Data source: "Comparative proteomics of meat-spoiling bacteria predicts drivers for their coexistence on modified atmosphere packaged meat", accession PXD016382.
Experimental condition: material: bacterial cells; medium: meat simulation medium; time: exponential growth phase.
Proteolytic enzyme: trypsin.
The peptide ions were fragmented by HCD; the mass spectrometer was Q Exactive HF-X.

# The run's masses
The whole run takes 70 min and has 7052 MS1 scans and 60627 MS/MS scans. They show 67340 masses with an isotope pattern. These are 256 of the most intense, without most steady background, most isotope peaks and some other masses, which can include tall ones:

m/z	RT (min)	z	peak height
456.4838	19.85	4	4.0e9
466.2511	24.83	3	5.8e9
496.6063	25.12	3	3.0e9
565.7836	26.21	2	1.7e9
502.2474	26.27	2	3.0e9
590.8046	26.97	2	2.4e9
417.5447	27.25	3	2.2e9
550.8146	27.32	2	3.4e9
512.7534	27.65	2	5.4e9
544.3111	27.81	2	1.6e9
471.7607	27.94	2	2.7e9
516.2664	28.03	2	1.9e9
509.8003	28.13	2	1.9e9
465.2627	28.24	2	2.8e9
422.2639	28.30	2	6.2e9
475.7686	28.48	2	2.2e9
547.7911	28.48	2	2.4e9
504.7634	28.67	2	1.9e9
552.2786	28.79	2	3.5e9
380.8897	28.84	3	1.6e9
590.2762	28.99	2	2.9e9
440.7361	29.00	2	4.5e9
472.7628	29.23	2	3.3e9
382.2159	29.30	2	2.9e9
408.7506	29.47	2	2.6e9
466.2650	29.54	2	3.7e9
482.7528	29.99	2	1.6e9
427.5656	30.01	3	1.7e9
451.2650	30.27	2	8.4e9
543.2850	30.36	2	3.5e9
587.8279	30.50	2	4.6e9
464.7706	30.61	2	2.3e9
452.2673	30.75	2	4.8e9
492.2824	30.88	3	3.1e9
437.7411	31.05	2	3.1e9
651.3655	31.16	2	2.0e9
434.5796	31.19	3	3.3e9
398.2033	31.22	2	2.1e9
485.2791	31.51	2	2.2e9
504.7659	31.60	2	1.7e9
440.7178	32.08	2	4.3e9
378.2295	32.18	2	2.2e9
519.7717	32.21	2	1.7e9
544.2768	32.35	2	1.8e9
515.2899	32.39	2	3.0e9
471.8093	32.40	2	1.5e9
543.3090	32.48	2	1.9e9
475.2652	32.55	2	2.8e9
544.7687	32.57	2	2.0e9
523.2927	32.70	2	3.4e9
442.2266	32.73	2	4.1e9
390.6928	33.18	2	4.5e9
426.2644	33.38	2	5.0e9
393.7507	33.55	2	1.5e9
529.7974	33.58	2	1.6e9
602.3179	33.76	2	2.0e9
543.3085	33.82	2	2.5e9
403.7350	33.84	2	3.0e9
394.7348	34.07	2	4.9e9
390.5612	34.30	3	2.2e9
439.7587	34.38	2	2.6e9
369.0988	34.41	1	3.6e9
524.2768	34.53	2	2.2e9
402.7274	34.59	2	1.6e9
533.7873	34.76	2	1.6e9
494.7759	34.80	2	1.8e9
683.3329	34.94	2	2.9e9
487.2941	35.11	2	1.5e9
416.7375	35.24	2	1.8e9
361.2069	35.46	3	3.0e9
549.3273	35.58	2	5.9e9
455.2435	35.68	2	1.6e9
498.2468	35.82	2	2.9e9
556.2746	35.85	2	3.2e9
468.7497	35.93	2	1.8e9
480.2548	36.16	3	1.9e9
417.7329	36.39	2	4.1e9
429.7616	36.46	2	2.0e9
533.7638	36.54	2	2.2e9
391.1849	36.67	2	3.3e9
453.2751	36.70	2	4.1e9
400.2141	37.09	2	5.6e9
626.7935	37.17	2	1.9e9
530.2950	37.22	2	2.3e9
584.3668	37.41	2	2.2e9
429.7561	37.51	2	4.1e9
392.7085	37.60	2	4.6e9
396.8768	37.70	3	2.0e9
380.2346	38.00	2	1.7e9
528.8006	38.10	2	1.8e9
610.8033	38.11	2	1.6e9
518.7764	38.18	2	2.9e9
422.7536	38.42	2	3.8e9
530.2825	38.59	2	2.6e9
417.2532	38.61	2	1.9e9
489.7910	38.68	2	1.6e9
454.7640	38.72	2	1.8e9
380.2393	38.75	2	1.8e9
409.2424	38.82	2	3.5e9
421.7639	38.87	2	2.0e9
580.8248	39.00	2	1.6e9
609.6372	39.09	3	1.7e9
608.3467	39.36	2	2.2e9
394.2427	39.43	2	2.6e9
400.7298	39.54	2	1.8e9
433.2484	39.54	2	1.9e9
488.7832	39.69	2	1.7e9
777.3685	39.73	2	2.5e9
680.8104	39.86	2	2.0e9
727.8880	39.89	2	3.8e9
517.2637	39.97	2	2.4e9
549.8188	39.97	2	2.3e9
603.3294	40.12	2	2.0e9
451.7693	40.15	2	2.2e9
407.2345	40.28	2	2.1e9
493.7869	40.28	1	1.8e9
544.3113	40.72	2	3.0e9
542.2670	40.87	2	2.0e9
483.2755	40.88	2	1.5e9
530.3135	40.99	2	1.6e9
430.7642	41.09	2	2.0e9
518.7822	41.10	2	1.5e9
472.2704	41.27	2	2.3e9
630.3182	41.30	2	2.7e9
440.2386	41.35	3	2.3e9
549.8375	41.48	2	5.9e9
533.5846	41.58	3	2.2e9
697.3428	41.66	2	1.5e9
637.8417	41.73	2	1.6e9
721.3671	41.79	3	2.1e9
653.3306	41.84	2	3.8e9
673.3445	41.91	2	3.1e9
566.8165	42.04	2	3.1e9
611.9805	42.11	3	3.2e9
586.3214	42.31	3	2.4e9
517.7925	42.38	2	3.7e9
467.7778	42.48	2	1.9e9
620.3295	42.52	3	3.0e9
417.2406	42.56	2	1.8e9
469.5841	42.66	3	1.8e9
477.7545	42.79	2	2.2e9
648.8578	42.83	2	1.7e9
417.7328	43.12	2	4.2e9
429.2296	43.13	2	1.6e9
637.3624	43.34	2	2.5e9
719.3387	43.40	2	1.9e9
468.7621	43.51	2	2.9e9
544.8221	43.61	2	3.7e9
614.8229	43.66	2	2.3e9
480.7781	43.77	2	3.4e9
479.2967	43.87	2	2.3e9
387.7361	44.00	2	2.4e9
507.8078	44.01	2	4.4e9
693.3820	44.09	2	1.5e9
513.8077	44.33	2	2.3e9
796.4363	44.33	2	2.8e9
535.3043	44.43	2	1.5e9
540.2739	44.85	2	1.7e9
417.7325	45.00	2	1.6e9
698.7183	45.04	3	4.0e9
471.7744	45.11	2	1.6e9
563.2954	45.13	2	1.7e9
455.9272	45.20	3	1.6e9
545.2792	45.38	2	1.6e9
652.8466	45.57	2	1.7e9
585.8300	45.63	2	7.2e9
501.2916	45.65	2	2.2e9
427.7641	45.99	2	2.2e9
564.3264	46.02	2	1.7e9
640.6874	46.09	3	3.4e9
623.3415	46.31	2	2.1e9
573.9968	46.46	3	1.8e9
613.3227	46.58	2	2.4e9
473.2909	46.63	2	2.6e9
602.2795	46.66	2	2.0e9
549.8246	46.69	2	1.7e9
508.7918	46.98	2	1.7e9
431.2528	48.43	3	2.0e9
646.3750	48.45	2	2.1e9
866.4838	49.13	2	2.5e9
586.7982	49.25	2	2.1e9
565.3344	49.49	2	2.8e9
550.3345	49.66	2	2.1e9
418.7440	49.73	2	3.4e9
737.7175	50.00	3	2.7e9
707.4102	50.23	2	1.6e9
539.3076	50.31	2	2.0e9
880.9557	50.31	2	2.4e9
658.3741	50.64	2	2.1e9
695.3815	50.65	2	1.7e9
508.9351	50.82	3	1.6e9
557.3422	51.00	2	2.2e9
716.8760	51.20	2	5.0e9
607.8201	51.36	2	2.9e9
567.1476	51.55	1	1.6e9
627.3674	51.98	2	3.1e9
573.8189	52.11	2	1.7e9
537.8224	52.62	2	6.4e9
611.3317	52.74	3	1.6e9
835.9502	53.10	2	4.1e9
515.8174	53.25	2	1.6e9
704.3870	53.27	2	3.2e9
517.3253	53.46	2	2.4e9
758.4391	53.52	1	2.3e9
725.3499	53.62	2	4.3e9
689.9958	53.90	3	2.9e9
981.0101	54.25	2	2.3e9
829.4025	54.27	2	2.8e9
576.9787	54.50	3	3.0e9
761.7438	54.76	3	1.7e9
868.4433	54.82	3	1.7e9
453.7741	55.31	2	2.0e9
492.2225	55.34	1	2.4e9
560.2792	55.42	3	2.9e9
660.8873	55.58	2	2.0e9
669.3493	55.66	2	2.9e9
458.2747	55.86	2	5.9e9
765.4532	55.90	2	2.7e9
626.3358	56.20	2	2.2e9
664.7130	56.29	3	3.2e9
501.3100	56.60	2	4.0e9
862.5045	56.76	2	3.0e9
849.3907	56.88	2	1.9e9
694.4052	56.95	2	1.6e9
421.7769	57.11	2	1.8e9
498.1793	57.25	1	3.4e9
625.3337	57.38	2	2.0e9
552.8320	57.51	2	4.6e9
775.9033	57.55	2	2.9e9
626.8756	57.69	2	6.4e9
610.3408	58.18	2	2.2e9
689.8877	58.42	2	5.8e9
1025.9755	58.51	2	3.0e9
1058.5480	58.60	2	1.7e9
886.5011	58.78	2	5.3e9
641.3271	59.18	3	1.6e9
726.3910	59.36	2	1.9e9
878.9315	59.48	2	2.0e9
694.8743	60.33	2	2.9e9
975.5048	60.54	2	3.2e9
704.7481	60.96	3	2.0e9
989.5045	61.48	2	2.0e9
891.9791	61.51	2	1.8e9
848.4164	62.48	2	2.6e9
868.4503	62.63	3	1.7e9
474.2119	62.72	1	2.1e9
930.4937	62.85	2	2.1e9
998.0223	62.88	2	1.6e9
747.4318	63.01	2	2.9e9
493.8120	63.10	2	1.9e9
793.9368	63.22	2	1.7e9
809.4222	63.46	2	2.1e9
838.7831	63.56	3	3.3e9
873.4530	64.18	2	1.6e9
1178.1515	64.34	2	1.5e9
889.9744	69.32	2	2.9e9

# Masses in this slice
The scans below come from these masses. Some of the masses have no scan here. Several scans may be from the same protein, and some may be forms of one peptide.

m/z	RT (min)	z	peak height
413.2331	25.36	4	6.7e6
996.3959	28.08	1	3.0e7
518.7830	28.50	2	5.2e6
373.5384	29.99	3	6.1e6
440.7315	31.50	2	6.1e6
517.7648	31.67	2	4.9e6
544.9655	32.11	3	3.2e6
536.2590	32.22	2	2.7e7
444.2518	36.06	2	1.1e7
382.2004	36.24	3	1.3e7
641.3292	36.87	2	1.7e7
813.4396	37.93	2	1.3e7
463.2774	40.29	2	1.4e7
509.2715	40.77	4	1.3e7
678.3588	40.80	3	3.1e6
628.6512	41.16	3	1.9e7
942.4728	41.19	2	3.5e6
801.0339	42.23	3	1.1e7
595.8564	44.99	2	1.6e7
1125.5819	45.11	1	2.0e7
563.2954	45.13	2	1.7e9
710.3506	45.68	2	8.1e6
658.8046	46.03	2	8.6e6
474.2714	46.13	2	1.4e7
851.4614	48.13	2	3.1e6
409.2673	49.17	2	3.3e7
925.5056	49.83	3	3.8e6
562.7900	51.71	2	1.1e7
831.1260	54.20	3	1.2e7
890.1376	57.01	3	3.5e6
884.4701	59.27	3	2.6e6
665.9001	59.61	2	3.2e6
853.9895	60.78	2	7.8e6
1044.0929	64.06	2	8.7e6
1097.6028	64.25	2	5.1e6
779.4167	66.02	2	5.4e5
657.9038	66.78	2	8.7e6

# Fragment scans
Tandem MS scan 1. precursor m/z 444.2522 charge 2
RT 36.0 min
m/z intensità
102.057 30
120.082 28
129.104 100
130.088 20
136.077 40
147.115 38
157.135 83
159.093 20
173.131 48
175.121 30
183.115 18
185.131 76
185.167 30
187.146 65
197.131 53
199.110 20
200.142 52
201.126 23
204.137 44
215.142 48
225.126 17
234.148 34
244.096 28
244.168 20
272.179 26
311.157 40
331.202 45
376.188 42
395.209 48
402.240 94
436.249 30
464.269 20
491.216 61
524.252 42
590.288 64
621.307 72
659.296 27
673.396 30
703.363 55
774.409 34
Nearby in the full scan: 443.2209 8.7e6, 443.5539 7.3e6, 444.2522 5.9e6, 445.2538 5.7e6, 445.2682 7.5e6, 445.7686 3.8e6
Best hit: LAIVDGN[Deamidated]GK
Estimated probability: 98%
Annotated peaks: y1 = 147.115, y2 = 204.137, y4 = 376.188, y5 = 491.216, y6 = 590.288, y8 = 774.409, b2 = 185.131, y1-H2O = 129.104, y1-NH3 = 130.088, a2 = 157.135

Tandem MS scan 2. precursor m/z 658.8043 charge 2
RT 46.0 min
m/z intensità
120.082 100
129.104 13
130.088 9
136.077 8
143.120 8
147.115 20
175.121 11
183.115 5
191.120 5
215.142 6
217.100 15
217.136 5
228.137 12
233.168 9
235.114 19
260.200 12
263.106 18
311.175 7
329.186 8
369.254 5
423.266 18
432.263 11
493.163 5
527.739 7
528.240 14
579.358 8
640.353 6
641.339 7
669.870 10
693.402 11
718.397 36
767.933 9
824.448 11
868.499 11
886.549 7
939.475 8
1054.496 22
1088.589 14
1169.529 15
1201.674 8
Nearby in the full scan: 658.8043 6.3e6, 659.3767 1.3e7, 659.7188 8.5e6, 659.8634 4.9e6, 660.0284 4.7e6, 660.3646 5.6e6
Best hit: FDDDMNGVYLK
Estimated probability: 99%
Annotated peaks: y1 = 147.115, y2 = 260.200, y3 = 423.266, y5 = 579.358, y6 = 693.402, y7 = 824.448, y8 = 939.475, y9 = 1054.496, y10 = 1169.529, b2 = 263.106, b4 = 493.163, y1-H2O = 129.104, y1-NH3 = 130.088, a2 = 235.114, immonium F = 120.082, immonium Y = 136.077

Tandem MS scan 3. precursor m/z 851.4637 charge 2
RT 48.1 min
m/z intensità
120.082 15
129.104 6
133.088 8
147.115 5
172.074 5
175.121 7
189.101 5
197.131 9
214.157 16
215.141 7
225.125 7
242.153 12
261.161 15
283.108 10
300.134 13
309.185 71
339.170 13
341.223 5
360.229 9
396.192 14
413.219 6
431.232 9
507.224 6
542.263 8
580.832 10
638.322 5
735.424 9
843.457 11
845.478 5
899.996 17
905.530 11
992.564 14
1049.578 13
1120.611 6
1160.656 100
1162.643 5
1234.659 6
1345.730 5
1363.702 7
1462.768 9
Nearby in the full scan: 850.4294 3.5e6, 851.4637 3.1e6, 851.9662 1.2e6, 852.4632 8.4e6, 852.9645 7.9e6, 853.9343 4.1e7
Best hit: ELNGQPASGLGYQVLR
Estimated probability: 90%
Annotated peaks: y1 = 175.121, y6 = 735.424, y8 = 905.530, y9 = 992.564, y11 = 1160.656, y11++ = 580.832, y13 = 1345.730, b5 = 542.263, b2-H2O = 225.125, b3-H2O = 339.170, b4-H2O = 396.192, a2 = 215.141, int NG = 172.074, int NGQ = 300.134, int LNGQ = 413.219
Looks chimeric with: QIVENAGFEGSVIVNK (2+), giving y1 = 147.115, b2 = 242.153, y2 = 261.161, b3 = 341.223, y3 = 360.229, y8 = 845.478, y10 = 1049.578, y11 = 1120.611, y12 = 1234.659, y13 = 1363.702, y14 = 1462.768

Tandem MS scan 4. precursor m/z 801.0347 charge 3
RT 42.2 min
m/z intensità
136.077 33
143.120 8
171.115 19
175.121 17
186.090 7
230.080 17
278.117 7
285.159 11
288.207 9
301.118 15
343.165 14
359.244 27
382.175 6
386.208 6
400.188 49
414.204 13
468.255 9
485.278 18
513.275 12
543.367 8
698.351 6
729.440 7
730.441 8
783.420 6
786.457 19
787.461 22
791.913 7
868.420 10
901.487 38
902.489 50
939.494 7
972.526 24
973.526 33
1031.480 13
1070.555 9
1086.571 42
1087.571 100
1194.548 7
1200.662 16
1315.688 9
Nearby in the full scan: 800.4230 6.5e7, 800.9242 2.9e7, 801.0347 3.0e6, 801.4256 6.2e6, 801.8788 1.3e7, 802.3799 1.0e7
Best hit: EKDEQEVYGQYYDYNESIK via the M+1 peak
Estimated probability: 60%
Annotated peaks: y7 = 868.420, y8 = 1031.480, y9 = 1194.548, immonium Y = 136.077

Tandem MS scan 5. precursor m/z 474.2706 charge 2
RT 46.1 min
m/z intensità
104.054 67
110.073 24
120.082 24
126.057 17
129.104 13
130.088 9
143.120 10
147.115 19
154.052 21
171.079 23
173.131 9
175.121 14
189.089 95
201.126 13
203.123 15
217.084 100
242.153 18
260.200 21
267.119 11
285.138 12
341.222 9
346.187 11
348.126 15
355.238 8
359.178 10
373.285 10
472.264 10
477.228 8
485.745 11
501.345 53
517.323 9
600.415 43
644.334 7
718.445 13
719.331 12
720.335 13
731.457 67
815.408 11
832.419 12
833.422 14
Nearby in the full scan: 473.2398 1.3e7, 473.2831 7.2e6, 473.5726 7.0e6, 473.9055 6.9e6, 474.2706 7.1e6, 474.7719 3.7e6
Best hit: SEMVGALLK
Estimated probability: 99%
Annotated peaks: y1 = 147.115, y2 = 260.200, y3 = 373.285, y5 = 501.345, y6 = 600.415, y7 = 731.457, b2 = 217.084, b3 = 348.126, y1-H2O = 129.104, y1-NH3 = 130.088, a2 = 189.089, int GAL = 242.153, int VGAL = 341.222, int GALL = 355.238, int MVGA = 359.178, immonium M = 104.054
Looks chimeric with: MGIFHLNQMGNR (3+), giving y1 = 175.121, y3 = 346.187, y4 = 477.228, y6 = 719.331, y7 = 832.419

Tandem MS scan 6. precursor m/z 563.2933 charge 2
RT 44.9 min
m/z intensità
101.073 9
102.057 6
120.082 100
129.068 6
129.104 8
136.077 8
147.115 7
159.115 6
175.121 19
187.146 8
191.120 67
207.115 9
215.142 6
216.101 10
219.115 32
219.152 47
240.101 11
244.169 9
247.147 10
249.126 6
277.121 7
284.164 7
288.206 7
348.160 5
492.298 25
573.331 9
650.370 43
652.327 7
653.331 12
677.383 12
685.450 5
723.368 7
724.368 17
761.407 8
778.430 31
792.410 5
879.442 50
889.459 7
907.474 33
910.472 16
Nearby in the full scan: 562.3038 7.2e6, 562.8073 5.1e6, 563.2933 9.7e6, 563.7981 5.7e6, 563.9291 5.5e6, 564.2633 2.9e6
Best hit: AFEQSAGFLR
Estimated probability: 99%
Annotated peaks: y1 = 175.121, y2 = 288.206, y4 = 492.298, y6 = 650.370, y7 = 778.430, y8 = 907.474, b2 = 219.115, b3 = 348.160, y7-NH3 = 761.407, y8-H2O = 889.459, a2 = 191.120, int AG = 129.068, int QS = 216.101, int FE-CO = 249.126, int FE = 277.121, immonium Q = 101.073, immonium E = 102.057, immonium F = 120.082

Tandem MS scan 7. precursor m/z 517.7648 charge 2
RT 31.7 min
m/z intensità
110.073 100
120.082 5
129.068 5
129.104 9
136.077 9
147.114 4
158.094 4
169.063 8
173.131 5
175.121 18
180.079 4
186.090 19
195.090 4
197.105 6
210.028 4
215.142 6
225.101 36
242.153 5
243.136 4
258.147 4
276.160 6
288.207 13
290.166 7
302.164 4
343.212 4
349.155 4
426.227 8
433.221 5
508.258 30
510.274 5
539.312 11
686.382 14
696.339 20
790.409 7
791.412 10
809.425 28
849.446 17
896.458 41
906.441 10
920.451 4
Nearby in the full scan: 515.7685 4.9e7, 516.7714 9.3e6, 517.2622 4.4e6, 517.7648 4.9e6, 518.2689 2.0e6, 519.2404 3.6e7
Best hit: HSIGEFTSR via the M+1 peak
Estimated probability: 99%
Annotated peaks: y1 = 175.121, y4 = 510.274, y6 = 696.339, y7 = 809.425, y8 = 896.458, b2 = 225.101, y1-NH3 = 158.094, y7-H2O = 791.412, a2 = 197.105, precursor-H2O++ = 508.258, int SIG = 258.147, immonium H = 110.073, immonium F = 120.082

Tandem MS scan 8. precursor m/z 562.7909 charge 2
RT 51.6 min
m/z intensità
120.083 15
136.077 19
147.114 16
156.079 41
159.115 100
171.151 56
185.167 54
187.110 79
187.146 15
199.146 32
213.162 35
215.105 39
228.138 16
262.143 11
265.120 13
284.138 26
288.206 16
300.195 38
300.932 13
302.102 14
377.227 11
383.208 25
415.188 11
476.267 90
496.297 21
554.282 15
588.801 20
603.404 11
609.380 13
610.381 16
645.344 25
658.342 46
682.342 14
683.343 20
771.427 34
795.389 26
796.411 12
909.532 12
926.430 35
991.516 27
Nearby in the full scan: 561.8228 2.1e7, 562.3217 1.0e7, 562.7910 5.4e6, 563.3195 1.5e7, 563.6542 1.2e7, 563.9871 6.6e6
Best hit: VVMGFDPGFR
Estimated probability: 40%
Annotated peaks: y4 = 476.267, y7 = 795.389, y8 = 926.430, b2 = 199.146, a2 = 171.151, immonium F = 120.083

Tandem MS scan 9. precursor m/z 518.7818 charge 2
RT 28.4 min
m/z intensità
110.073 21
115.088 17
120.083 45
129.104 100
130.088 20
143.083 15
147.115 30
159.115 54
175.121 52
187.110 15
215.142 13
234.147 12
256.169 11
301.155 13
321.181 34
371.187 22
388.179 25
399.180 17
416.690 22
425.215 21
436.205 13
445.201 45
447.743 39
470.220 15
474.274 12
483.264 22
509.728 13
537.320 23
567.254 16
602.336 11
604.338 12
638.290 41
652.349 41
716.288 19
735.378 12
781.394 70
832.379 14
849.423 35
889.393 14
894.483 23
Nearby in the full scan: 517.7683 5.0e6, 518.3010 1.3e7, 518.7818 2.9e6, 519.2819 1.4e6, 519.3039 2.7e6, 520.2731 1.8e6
Best hit: AAIEDAYKR
Estimated probability: 99%
Annotated peaks: y1 = 175.121, y4 = 537.320, y5 = 652.349, y6 = 781.394, y7 = 894.483, y7++ = 447.743, y8++ = 483.264, b2 = 143.083, b3 = 256.169, a2 = 115.088

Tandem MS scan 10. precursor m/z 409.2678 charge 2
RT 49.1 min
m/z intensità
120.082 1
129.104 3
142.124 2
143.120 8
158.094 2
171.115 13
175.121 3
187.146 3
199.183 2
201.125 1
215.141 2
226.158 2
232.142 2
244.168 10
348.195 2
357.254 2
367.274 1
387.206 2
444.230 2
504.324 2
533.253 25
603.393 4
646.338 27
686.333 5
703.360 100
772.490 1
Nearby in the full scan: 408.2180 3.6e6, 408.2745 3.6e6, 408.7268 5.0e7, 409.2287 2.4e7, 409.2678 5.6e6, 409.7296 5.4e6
Best hit: ITVFLPK
Estimated probability: 90%
Annotated peaks: y2 = 244.168, y3 = 357.254, y4 = 504.324, y5 = 603.393, b2 = 215.141, y1-H2O = 129.104, y2-H2O = 226.158, a2 = 187.146, immonium F = 120.082

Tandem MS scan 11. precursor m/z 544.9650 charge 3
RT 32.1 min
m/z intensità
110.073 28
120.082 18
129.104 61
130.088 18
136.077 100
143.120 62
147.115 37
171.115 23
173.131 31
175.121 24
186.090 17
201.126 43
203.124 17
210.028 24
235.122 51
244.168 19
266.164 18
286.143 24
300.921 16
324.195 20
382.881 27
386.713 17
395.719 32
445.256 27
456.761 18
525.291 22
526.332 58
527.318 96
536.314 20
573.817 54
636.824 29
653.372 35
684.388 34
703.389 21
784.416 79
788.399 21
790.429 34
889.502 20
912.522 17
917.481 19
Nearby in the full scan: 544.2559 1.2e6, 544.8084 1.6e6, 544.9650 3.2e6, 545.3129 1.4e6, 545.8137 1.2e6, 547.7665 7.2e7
Best hit: [Gln->pyro-Glu]-QVIYPHKPANAQQR
Estimated probability: 90%
Annotated peaks: y1 = 175.121, y7 = 784.416, y8++ = 456.761, y9++ = 525.291, y10++ = 573.817, b3 = 324.195, immonium H = 110.073, immonium Y = 136.077

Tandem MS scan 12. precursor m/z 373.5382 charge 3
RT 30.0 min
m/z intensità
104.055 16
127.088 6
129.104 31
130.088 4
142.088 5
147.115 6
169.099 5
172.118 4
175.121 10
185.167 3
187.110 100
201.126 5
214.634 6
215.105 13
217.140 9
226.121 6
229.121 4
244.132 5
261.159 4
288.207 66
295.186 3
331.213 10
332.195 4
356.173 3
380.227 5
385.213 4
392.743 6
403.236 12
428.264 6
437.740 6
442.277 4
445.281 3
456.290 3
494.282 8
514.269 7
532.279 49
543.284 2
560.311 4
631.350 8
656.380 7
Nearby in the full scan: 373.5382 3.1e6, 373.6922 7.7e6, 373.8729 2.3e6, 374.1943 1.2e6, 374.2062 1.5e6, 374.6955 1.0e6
Best hit: MLDKADIANK
Estimated probability: 99%
Annotated peaks: y1 = 147.115, y2 = 261.159, y3 = 332.195, y4 = 445.281, y5 = 560.311, y6 = 631.350, y7++ = 380.227, y8++ = 437.740, y9++ = 494.282, y1-H2O = 129.104, y1-NH3 = 130.088, y2-NH3 = 244.132, y4-NH3++ = 214.634, y5-NH3 = 543.284, a2 = 217.140, immonium M = 104.055

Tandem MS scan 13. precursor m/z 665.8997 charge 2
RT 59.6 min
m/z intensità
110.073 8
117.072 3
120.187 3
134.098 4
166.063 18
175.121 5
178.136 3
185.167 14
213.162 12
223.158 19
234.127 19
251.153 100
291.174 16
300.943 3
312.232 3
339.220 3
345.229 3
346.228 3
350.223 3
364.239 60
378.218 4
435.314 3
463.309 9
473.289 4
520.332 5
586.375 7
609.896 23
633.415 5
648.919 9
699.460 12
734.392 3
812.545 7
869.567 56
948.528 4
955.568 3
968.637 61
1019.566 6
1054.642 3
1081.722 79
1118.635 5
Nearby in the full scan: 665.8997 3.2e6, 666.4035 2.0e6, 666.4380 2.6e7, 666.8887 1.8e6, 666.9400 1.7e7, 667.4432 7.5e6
Best hit: VIVATLM[Oxidation]DLIAR
Estimated probability: 90%
Annotated peaks: y1 = 175.121, y6 = 734.392, y8 = 948.528, y9 = 1019.566, y10 = 1118.635, b2 = 213.162, b3 = 312.232, y9-CH4SO = 955.568, y10-CH4SO = 1054.642, a2 = 185.167

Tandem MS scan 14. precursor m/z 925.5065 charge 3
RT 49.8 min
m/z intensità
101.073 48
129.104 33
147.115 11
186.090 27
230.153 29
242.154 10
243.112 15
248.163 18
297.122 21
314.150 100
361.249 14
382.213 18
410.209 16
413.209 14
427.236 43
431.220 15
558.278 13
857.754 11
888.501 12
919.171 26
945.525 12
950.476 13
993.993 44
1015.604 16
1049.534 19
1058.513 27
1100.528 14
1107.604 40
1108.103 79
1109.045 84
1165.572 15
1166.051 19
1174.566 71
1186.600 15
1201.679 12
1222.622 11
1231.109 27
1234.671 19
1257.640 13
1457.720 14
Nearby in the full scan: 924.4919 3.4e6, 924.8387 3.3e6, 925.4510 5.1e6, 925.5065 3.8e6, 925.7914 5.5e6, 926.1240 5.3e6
Best hit: ESLTKPIDGNKPYQWGGLQTITVAR via the M+2 peak
Estimated probability: 60%
Annotated peaks: y10 = 1015.604, y11 = 1201.679, y20++ = 1107.604, b4 = 431.220, y18-NH3++ = 993.993, b4-H2O = 413.209, y20++ M+1 = 1108.103

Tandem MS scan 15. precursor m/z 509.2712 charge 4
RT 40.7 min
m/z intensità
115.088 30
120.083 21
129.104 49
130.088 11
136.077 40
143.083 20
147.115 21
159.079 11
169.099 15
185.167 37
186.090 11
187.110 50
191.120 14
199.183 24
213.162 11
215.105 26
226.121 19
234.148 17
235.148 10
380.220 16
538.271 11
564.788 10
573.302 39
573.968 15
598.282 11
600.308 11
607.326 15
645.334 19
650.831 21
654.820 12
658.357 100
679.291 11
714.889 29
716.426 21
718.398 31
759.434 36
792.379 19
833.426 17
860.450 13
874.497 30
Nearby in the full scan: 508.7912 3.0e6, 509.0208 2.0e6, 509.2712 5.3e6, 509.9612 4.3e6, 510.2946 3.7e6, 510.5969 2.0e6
Best hit: VDVYQHEFQKPESLVSK via the M+1 peak
Estimated probability: 90%
Annotated peaks: y1 = 147.115, y2 = 234.148, y7 = 759.434, y7++ = 380.220, y12++ = 714.889, y14++ = 860.450, y14+++ = 573.968, y16+++ = 645.334, b2 = 215.105, y1-H2O = 129.104, y1-NH3 = 130.088, a2 = 187.110, immonium F = 120.083, immonium Y = 136.077

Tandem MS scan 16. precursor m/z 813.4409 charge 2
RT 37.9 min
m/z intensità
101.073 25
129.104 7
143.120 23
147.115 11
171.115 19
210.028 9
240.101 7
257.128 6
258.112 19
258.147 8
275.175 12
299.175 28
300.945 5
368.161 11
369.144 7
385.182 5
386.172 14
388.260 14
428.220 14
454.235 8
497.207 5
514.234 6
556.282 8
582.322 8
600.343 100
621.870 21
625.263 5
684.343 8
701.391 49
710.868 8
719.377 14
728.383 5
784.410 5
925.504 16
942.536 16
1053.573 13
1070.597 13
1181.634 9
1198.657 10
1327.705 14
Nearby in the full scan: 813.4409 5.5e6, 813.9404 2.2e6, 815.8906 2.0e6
Best hit: AVQEQQQLTPDLQK
Estimated probability: 99%
Annotated peaks: y1 = 147.115, y2 = 275.175, y3 = 388.260, y5 = 600.343, y6 = 701.391, y8 = 942.536, y9 = 1070.597, y10 = 1198.657, y11 = 1327.705, y12++ = 728.383, b2 = 171.115, b3 = 299.175, b4 = 428.220, b5 = 556.282, b6 = 684.343, y1-H2O = 129.104, y2-NH3 = 258.147, y8-NH3 = 925.504, y9-NH3 = 1053.573, y10-NH3 = 1181.634, y12-H2O++ = 719.377, a2 = 143.120, int QE-H2O = 240.101, int QQ = 257.128, int QE = 258.112, int QEQ-H2O = 368.161, int QEQ = 386.172, int PDLQ = 454.235, int QEQQ = 514.234, immonium Q = 101.073

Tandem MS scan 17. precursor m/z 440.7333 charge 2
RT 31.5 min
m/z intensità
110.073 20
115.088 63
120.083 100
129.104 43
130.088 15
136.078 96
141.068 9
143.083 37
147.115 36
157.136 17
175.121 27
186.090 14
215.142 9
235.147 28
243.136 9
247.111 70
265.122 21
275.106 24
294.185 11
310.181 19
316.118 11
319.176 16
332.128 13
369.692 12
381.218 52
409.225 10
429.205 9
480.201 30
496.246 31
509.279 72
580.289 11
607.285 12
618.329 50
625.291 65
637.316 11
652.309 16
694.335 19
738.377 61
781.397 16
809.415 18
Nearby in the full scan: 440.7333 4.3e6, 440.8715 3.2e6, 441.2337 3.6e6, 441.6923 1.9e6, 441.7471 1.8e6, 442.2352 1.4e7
Compared with scan 9, this peptide measures about 156.10 Da lighter. The peaks in common include that scan's b2. Shifted by that mass, divided by the ion's charge: that scan's y4 to 381.218 (y3 here), y5 to 496.246 (y4 here), y6 to 625.291 (y5 here), y7 to 738.377 (y6 here), y7++ to 369.692 (y6++ here).
Best hit: AAIEDAYK
Estimated probability: 90%
Annotated peaks: y1 = 147.115, y2 = 310.181, y3 = 381.218, y4 = 496.246, y5 = 625.291, y6 = 738.377, y6++ = 369.692, y7 = 809.415, b2 = 143.083, y1-H2O = 129.104, y1-NH3 = 130.088, y5-H2O = 607.285, a2 = 115.088, int IE-CO = 215.142, int IE = 243.136, int EDA = 316.118, int AIED = 429.205, immonium Y = 136.078
Looks chimeric with: HGGGGGGFGGGGFGSR (3+), giving y1 = 175.121, y3 = 319.176, b7 = 480.201, y6 = 580.289, y7 = 637.316, y8 = 694.335

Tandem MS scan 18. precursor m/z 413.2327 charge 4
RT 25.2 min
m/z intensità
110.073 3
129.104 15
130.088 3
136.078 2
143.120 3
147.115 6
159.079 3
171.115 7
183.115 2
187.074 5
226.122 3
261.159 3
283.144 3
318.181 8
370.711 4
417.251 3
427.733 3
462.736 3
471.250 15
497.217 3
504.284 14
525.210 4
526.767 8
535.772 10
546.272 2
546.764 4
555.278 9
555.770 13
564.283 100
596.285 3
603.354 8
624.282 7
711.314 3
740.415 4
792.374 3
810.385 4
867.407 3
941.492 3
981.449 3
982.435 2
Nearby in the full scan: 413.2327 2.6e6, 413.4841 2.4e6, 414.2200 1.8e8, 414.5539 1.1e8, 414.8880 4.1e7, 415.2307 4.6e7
Best hit: QVIYPHKPANAQQR
Estimated probability: 60%
Annotated peaks: b4 = 504.284, immonium H = 110.073, immonium Y = 136.078

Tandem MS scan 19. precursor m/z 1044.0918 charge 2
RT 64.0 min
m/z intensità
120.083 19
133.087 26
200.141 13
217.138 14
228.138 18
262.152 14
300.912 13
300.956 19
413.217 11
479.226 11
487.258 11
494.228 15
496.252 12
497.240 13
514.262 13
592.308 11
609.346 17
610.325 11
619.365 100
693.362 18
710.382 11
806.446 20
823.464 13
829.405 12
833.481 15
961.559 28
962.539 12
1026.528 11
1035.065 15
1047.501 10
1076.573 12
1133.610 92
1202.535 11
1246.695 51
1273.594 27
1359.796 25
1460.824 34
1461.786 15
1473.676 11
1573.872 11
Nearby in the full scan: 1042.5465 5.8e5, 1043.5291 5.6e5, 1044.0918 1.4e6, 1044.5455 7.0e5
Best hit: QVNATLTLLGDGATIPFISR
Estimated probability: 99%
Annotated peaks: y2 = 262.152, y5 = 619.365, y7 = 833.481, y9 = 961.559, y10 = 1076.573, y11 = 1133.610, y12 = 1246.695, y13 = 1359.796, y14 = 1460.824, y15 = 1573.872, b2 = 228.138, b4 = 413.217, b5 = 514.262, b5-H2O = 496.252, b5-NH3 = 497.240, b6-H2O = 609.346, b6-NH3 = 610.325, b7-H2O = 710.382, b8-H2O = 823.464, a2 = 200.141, precursor-H2O++ = 1035.065, immonium F = 120.083

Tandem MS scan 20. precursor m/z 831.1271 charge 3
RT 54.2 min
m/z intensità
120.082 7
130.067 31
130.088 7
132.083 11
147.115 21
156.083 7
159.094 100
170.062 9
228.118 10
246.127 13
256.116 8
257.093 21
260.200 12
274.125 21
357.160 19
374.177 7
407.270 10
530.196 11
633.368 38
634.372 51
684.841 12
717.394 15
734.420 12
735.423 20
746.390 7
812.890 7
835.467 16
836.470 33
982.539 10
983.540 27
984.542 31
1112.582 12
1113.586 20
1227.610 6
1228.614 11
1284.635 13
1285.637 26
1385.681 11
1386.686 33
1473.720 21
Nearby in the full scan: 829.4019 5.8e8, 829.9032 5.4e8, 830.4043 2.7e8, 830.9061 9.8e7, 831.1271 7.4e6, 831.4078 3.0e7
Best hit: QLLELAHVTPQTLATQSANDALR via the M+1 peak
Estimated probability: 25%
Annotated peaks: y7 = 746.390

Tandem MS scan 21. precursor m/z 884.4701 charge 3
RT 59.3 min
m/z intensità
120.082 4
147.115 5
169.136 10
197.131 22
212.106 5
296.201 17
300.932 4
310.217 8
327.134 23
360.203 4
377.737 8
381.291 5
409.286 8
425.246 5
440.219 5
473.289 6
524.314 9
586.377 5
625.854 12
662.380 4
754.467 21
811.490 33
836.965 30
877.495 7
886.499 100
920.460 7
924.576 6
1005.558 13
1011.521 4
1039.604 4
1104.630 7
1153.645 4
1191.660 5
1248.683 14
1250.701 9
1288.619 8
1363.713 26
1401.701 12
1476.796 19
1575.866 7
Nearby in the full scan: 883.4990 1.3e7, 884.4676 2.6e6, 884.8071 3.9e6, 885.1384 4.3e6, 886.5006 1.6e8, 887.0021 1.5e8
Best hit: SGINMGTVHIYDIPNDLGPALINAR
Estimated probability: 90%
Annotated peaks: y3 = 360.203, y4 = 473.289, y5 = 586.377, y7 = 754.467, y7++ = 377.737, y8 = 811.490, y9 = 924.576, y10 = 1039.604, y11 = 1153.645, y12 = 1250.701, y12++ = 625.854, b12 = 1288.619, b13 = 1401.701, b9-H2O++ = 440.219, int PND = 327.134

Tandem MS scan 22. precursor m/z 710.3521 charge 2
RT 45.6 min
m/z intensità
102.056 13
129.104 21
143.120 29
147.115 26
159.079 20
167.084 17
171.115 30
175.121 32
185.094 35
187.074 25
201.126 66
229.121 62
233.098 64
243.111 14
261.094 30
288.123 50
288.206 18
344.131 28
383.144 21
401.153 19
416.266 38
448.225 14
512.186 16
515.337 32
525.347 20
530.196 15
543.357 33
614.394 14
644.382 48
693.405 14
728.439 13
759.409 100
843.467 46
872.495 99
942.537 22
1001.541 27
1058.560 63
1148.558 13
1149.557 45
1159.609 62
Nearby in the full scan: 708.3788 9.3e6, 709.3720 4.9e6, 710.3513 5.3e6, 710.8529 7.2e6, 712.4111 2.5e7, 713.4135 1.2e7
Best hit: EMTGELDEVQIR
Estimated probability: 99%
Annotated peaks: y1 = 175.121, y2 = 288.206, y3 = 416.266, y4 = 515.337, y5 = 644.382, y6 = 759.409, y7 = 872.495, y8 = 1001.541, y9 = 1058.560, y10 = 1159.609, b2 = 261.094, b3-H2O = 344.131, b4-H2O = 401.153, b5-H2O = 530.196, a1 = 102.056, a2 = 233.098, int TG = 159.079, int GE = 187.074, int LD-CO = 201.126, int LD = 229.121, int TGE = 288.123

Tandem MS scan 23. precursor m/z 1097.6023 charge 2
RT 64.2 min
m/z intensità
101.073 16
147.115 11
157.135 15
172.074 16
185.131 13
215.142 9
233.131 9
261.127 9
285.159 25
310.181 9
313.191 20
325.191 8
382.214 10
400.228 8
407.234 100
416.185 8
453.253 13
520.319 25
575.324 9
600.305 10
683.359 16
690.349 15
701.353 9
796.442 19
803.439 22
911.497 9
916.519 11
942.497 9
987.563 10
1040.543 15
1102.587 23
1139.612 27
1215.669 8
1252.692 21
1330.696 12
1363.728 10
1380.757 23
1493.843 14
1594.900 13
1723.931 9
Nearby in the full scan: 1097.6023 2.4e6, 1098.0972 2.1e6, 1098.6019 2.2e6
Best hit: AIQSAETLQIVEDLYLPYK
Estimated probability: 99%
Annotated peaks: y1 = 147.115, y2 = 310.181, y3 = 407.234, y4 = 520.319, y7 = 911.497, y8 = 1040.543, y9 = 1139.612, y10 = 1252.692, y11 = 1380.757, y12 = 1493.843, y13 = 1594.900, y14 = 1723.931, b2 = 185.131, b3 = 313.191, b4 = 400.228, b6 = 600.305, b7 = 701.353, b9 = 942.497, y11-NH3 = 1363.728, b4-H2O = 382.214, b5-H2O = 453.253, a2 = 157.135, int TL = 215.142, int PY-CO = 233.131, int PY = 261.127, int QSAE = 416.185, immonium Q = 101.073

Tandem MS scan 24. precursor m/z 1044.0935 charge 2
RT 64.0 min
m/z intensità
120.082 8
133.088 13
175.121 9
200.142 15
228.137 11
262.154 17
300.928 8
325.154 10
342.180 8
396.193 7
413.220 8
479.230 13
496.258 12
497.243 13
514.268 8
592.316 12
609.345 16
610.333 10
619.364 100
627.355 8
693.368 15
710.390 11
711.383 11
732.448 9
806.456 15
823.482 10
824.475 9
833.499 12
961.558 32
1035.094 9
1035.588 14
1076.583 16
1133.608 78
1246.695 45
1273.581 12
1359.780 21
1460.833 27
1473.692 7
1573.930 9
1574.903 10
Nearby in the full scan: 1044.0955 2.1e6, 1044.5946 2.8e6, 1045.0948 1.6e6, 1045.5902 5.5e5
The same precursor as scan 19 and at about the same time. Recurring here: scan 19's y5, y7, y9, y10, y11, y12, y13 and y14.
Best hit: QVNATLTLLGDGATIPFISR
Estimated probability: 99%
Annotated peaks: y1 = 175.121, y2 = 262.154, y5 = 619.364, y6 = 732.448, y7 = 833.499, y9 = 961.558, y10 = 1076.583, y11 = 1133.608, y12 = 1246.695, y13 = 1359.780, y14 = 1460.833, b2 = 228.137, b3 = 342.180, b4 = 413.220, b5 = 514.268, b6 = 627.355, b3-NH3 = 325.154, b4-NH3 = 396.193, b5-H2O = 496.258, b5-NH3 = 497.243, b6-H2O = 609.345, b6-NH3 = 610.333, b7-H2O = 710.390, b7-NH3 = 711.383, b8-H2O = 823.482, a2 = 200.142, precursor-H2O++ = 1035.094, immonium F = 120.082, precursor-H2O++ M+1 = 1035.588

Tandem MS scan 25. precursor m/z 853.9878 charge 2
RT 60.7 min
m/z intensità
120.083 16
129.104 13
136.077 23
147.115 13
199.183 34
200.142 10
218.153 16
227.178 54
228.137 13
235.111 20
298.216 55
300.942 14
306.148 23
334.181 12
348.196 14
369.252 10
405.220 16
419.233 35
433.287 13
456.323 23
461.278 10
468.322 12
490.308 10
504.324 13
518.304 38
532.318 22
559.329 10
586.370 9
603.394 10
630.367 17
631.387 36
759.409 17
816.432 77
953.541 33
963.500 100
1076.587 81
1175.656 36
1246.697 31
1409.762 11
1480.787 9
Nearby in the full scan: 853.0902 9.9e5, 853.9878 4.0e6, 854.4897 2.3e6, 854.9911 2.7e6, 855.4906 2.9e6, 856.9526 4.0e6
Best hit: LLAYAVIFGEANQVAK
Estimated probability: 99%
Annotated peaks: y1 = 147.115, y2 = 218.153, y5 = 559.329, y6 = 630.367, y7 = 759.409, y8 = 816.432, y9 = 963.500, y10 = 1076.587, y11 = 1175.656, y12 = 1246.697, y13 = 1409.762, y14 = 1480.787, b2 = 227.178, b3 = 298.216, b4 = 461.278, b5 = 532.318, b6 = 631.387, y1-H2O = 129.104, y2-H2O = 200.142, a2 = 199.183, a4 = 433.287, a5 = 504.324, a6 = 603.394, int QV = 228.137, int AY = 235.111, int AYA = 306.148, int YAV = 334.181, int LAY = 348.196, int AYAV = 405.220, int LAYA = 419.233, immonium F = 120.083, immonium Y = 136.077

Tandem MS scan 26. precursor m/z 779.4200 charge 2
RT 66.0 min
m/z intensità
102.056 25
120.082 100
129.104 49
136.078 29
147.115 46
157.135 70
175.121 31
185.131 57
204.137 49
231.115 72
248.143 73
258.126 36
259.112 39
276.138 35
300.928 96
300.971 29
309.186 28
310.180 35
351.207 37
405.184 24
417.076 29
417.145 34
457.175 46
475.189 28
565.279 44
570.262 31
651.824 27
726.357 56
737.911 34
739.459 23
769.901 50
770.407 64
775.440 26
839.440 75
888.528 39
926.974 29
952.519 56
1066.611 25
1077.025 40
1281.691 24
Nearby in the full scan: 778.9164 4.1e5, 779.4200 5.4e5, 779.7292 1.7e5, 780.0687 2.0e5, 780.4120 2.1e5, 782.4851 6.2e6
Best hit: QFESLLIDM[Oxidation]IFGK via the M+1 peak
Estimated probability: 99%
Annotated peaks: y1 = 147.115, y2 = 204.137, y3 = 351.207, y6 = 726.357, y7 = 839.440, y8 = 952.519, y11 = 1281.691, b2 = 276.138, b3 = 405.184, y1-H2O = 129.104, y7-CH4SO = 775.440, y8-CH4SO = 888.528, b2-H2O = 258.126, b2-NH3 = 259.112, b4-NH3 = 475.189, a2 = 248.143, precursor-H2O++ = 769.901, precursor-NH3++ = 770.407, immonium E = 102.056, immonium F = 120.082

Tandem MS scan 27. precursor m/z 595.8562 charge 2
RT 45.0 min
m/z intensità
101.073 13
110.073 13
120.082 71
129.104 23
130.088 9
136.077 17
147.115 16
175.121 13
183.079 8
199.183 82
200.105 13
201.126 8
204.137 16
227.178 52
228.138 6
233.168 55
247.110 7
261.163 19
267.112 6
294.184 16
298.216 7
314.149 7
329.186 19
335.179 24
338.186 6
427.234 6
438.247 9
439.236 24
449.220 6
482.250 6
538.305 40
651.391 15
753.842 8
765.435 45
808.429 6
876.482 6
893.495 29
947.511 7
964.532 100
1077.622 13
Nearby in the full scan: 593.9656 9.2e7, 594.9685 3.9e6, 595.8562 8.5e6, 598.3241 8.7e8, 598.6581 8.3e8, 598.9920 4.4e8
Best hit: ILAQNIVTYR
Estimated probability: 99%
Annotated peaks: y1 = 175.121, y2 = 338.186, y3 = 439.236, y4 = 538.305, y5 = 651.391, y6 = 765.435, y7 = 893.495, y8 = 964.532, y9 = 1077.622, b2 = 227.178, b3 = 298.216, y7-H2O++ = 438.247, y8-NH3 = 947.511, a2 = 199.183, int AQ = 200.105, int VT = 201.126, int NI = 228.138, int AQN = 314.149, int LAQN = 427.234, immonium Q = 101.073, immonium Y = 136.077

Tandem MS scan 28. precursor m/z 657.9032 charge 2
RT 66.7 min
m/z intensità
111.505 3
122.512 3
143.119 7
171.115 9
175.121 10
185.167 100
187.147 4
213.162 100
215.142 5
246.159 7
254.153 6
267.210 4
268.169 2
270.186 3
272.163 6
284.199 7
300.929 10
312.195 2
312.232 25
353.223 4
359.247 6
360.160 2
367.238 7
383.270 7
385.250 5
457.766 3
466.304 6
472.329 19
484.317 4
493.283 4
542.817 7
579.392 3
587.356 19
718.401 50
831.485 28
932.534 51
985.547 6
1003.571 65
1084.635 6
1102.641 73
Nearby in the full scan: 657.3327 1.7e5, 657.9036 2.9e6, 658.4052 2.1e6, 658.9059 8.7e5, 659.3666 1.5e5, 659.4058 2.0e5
Against scan 13, the neutral mass is about 15.99 Da lighter. Recurring here: that scan's b2, b3 and y1. Shifted by that mass: that scan's y6 to 718.401, y8 to 932.534, y9 to 1003.571, y10 to 1102.641.
Best hit: VIVATLMDLIAR
Estimated probability: 99%
Annotated peaks: y1 = 175.121, y2 = 246.159, y3 = 359.247, y4 = 472.329, y5 = 587.356, y6 = 718.401, y7 = 831.485, y8 = 932.534, y9 = 1003.571, y10 = 1102.641, b2 = 213.162, b3 = 312.232, b4 = 383.270, b5 = 484.317, y8-H2O++ = 457.766, y9-H2O++ = 493.283, y10-H2O = 1084.635, y10-H2O++ = 542.817, b5-H2O = 466.304, b6-H2O = 579.392, a2 = 185.167, int VA-CO = 143.119, int VA = 171.115, int TL-CO = 187.147, int TL = 215.142, int VAT-H2O = 254.153, int VAT = 272.163, int IVA = 284.199, int LMD = 360.160, int IVAT = 385.250

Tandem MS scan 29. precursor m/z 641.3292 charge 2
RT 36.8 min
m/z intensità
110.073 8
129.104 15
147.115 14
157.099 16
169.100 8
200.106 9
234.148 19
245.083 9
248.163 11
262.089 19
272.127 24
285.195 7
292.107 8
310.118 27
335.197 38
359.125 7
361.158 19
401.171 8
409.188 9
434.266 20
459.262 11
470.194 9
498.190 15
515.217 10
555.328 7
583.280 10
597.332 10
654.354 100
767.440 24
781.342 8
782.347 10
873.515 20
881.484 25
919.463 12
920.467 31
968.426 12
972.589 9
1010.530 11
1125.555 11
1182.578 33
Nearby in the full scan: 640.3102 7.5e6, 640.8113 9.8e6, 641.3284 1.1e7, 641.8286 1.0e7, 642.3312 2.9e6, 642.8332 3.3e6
Best hit: VGDENIGYVTSK
Estimated probability: 99%
Annotated peaks: y1 = 147.115, y2 = 234.148, y3 = 335.197, y4 = 434.266, y5 = 597.332, y6 = 654.354, y7 = 767.440, y8 = 881.484, y9 = 1010.530, y10 = 1125.555, y11 = 1182.578, b2 = 157.099, b3 = 272.127, b4 = 401.171, b5 = 515.217, y11-NH3++ = 583.280, b5-NH3 = 498.190, a2 = 129.104, int DEN = 359.125

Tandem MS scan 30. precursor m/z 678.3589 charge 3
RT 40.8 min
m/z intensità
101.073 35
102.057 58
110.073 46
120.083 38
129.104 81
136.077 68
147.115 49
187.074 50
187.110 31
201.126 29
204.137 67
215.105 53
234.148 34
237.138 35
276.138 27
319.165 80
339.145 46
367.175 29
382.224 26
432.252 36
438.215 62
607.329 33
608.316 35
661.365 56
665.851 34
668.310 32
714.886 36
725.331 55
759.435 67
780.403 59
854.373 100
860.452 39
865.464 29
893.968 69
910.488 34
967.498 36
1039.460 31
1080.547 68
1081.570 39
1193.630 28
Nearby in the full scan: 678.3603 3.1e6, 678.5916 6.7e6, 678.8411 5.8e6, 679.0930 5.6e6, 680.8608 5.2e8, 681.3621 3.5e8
Best hit: VDVYQHEFQKPESLVSK
Estimated probability: 90%
Annotated peaks: y1 = 147.115, y2 = 234.148, y7 = 759.435, y12++ = 714.886, y14++ = 860.452, y16++ = 967.498, b2 = 215.105, y1-H2O = 129.104, b6-NH3 = 725.331, b7-NH3 = 854.373, a2 = 187.110, immonium Q = 101.073, immonium E = 102.057, immonium H = 110.073, immonium F = 120.083, immonium Y = 136.077
Looks chimeric with: NSHVTEGEAGGITQHIGAYQTQLNGK (4+), giving y2 = 204.137, b3 = 339.145, b4 = 438.215, b6 = 668.310, b11 = 1039.460

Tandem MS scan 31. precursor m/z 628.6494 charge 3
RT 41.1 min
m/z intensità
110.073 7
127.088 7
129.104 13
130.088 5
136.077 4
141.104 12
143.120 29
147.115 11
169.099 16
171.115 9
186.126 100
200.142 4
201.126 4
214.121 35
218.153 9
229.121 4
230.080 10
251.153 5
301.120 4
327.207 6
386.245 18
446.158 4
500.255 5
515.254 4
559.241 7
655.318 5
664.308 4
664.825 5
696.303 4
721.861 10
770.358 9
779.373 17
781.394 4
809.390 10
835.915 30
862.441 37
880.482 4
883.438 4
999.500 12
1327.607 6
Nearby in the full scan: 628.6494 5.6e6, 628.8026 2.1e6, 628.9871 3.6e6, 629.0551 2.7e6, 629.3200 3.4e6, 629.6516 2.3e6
Best hit: NVLDNTDIHPESYPAAK
Estimated probability: 99%
Annotated peaks: y1 = 147.115, y2 = 218.153, y4 = 386.245, y8 = 862.441, y9 = 999.500, y9++ = 500.255, y13++ = 721.861, y14++ = 779.373, y15++ = 835.915, b2 = 214.121, b3 = 327.207, y1-H2O = 129.104, y1-NH3 = 130.088, y2-H2O = 200.142, y2-NH3 = 201.126, a2 = 186.126, int PA-CO = 141.104, int PA = 169.099, int LD = 229.121, int DN = 230.080, int IH = 251.153, int DNTD = 446.158, immonium H = 110.073, immonium Y = 136.077

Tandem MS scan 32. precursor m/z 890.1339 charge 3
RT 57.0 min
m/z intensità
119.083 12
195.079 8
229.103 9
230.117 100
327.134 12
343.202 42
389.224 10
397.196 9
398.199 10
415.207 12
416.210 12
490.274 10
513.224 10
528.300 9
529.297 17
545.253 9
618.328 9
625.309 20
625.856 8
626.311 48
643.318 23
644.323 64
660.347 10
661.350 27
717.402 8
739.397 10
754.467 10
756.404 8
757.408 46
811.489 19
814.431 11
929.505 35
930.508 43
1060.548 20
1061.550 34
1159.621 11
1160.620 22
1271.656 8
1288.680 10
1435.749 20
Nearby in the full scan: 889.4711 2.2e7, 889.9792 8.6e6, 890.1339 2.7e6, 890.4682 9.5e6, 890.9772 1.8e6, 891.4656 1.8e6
Best hit: SGINM[Oxidation]GTVHIYDIPNDLGPALINAR via the M+1 peak
Estimated probability: 40%
Also possible: SGIN[Deamidated]M[Oxidation]GTVHIYDIPNDLGPALINAR (prob. 5%)
Either deamidation, or the instrument picked a heavier isotope.
Annotated peaks (top candidate): y7 = 754.467, y8 = 811.489, y12++ = 625.856

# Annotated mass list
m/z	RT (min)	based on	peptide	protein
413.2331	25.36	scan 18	QVIYPHKPANAQQR (uncertain)	RNA-binding transcriptional accessory protein (A0AB35FZN1), if the peptide is right
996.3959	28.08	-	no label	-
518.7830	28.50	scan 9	AAIEDAYKR	RNA-binding transcriptional accessory protein (A0AB35FZN1)
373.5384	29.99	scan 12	MLDKADIANK	RNA-binding transcriptional accessory protein (A0AB35FZN1)
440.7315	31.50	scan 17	AAIEDAYK	RNA-binding transcriptional accessory protein (A0AB35FZN1)
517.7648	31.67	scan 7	HSIGEFTSR via the M+1 peak	RNA-binding transcriptional accessory protein (A0AB35FZN1)
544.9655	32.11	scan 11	[Gln->pyro-Glu]-QVIYPHKPANAQQR	RNA-binding transcriptional accessory protein (A0AB35FZN1)
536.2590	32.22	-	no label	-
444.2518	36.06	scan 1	LAIVDGN[Deamidated]GK	RNA-binding transcriptional accessory protein (A0AB35FZN1)
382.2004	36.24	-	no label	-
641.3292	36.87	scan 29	VGDENIGYVTSK	DUF2207 domain-containing protein (A0AB35G2D5)
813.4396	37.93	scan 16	AVQEQQQLTPDLQK	RNA-binding transcriptional accessory protein (A0AB35FZN1)
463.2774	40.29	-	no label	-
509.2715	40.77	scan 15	VDVYQHEFQKPESLVSK via the M+1 peak	DUF2207 domain-containing protein (A0AB35G2D5)
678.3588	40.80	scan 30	VDVYQHEFQKPESLVSK	DUF2207 domain-containing protein (A0AB35G2D5)
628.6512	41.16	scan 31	NVLDNTDIHPESYPAAK	RNA-binding transcriptional accessory protein (A0AB35FZN1)
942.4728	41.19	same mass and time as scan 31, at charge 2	NVLDNTDIHPESYPAAK	RNA-binding transcriptional accessory protein (A0AB35FZN1)
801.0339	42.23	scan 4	EKDEQEVYGQYYDYNESIK via the M+1 peak (uncertain)	RNA-binding transcriptional accessory protein (A0AB35FZN1), if the peptide is right
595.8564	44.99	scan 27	ILAQNIVTYR	RNA-binding transcriptional accessory protein (A0AB35FZN1)
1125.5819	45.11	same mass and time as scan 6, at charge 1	AFEQSAGFLR	RNA-binding transcriptional accessory protein (A0AB35FZN1)
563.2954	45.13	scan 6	AFEQSAGFLR	RNA-binding transcriptional accessory protein (A0AB35FZN1)
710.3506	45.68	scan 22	EMTGELDEVQIR	RNA-binding transcriptional accessory protein (A0AB35FZN1)
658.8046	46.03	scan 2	FDDDMNGVYLK	DUF2207 domain-containing protein (A0AB35G2D5)
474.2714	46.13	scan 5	SEMVGALLK	RNA-binding transcriptional accessory protein (A0AB35FZN1)
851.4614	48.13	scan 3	ELNGQPASGLGYQVLR	RNA-binding transcriptional accessory protein (A0AB35FZN1)
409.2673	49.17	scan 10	ITVFLPK	a variant or close relative of DUF2207 domain-containing protein (A0AB35G2D5)
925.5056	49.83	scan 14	ESLTKPIDGNKPYQWGGLQTITVAR via the M+2 peak (uncertain)	a variant or close relative of DUF2207 domain-containing protein (A0AB35G2D5), if the peptide is right
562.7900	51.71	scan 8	VVMGFDPGFR (only a guess)	RNA-binding transcriptional accessory protein (A0AB35FZN1), if the peptide is right
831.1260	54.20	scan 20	QLLELAHVTPQTLATQSANDALR via the M+1 peak (only a guess)	RNA-binding transcriptional accessory protein (A0AB35FZN1), if the peptide is right
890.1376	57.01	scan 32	SGINM[Oxidation]GTVHIYDIPNDLGPALINAR via the M+1 peak (only a guess)	DUF2207 domain-containing protein (A0AB35G2D5), if the peptide is right
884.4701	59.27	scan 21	SGINMGTVHIYDIPNDLGPALINAR	DUF2207 domain-containing protein (A0AB35G2D5)
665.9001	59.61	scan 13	VIVATLM[Oxidation]DLIAR	DUF2207 domain-containing protein (A0AB35G2D5)
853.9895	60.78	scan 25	LLAYAVIFGEANQVAK	DUF2207 domain-containing protein (A0AB35G2D5)
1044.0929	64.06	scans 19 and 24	QVNATLTLLGDGATIPFISR	RNA-binding transcriptional accessory protein (A0AB35FZN1)
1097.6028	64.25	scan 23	AIQSAETLQIVEDLYLPYK	RNA-binding transcriptional accessory protein (A0AB35FZN1)
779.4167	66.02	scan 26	QFESLLIDM[Oxidation]IFGK via the M+1 peak	DUF2207 domain-containing protein (A0AB35G2D5)
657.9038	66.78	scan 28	VIVATLMDLIAR	DUF2207 domain-containing protein (A0AB35G2D5)

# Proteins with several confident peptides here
- Scans 1, 3, 5, 6, 7, 9, 11, 12, 16, 17, 19, 22, 23, 24, 27 and 31: 15 peptides of RNA-binding transcriptional accessory protein (KII88_06295, A0AB35FZN1). These scans cover residues 28-47, 51-62, 84-116, 262-286, 343-351, 356-369, 516-534, 547-556, 562-578, 602-611 and 635-643 of its 730 residues. Scans 4, 8, 18 and 20 may belong here too.
- Scans 2, 10, 13, 15, 21, 25, 26, 28, 29 and 30: 8 peptides of DUF2207 domain-containing protein (KII88_09395, A0AB35G2D5) or of its close relatives. Scans 14 and 32 may belong here too.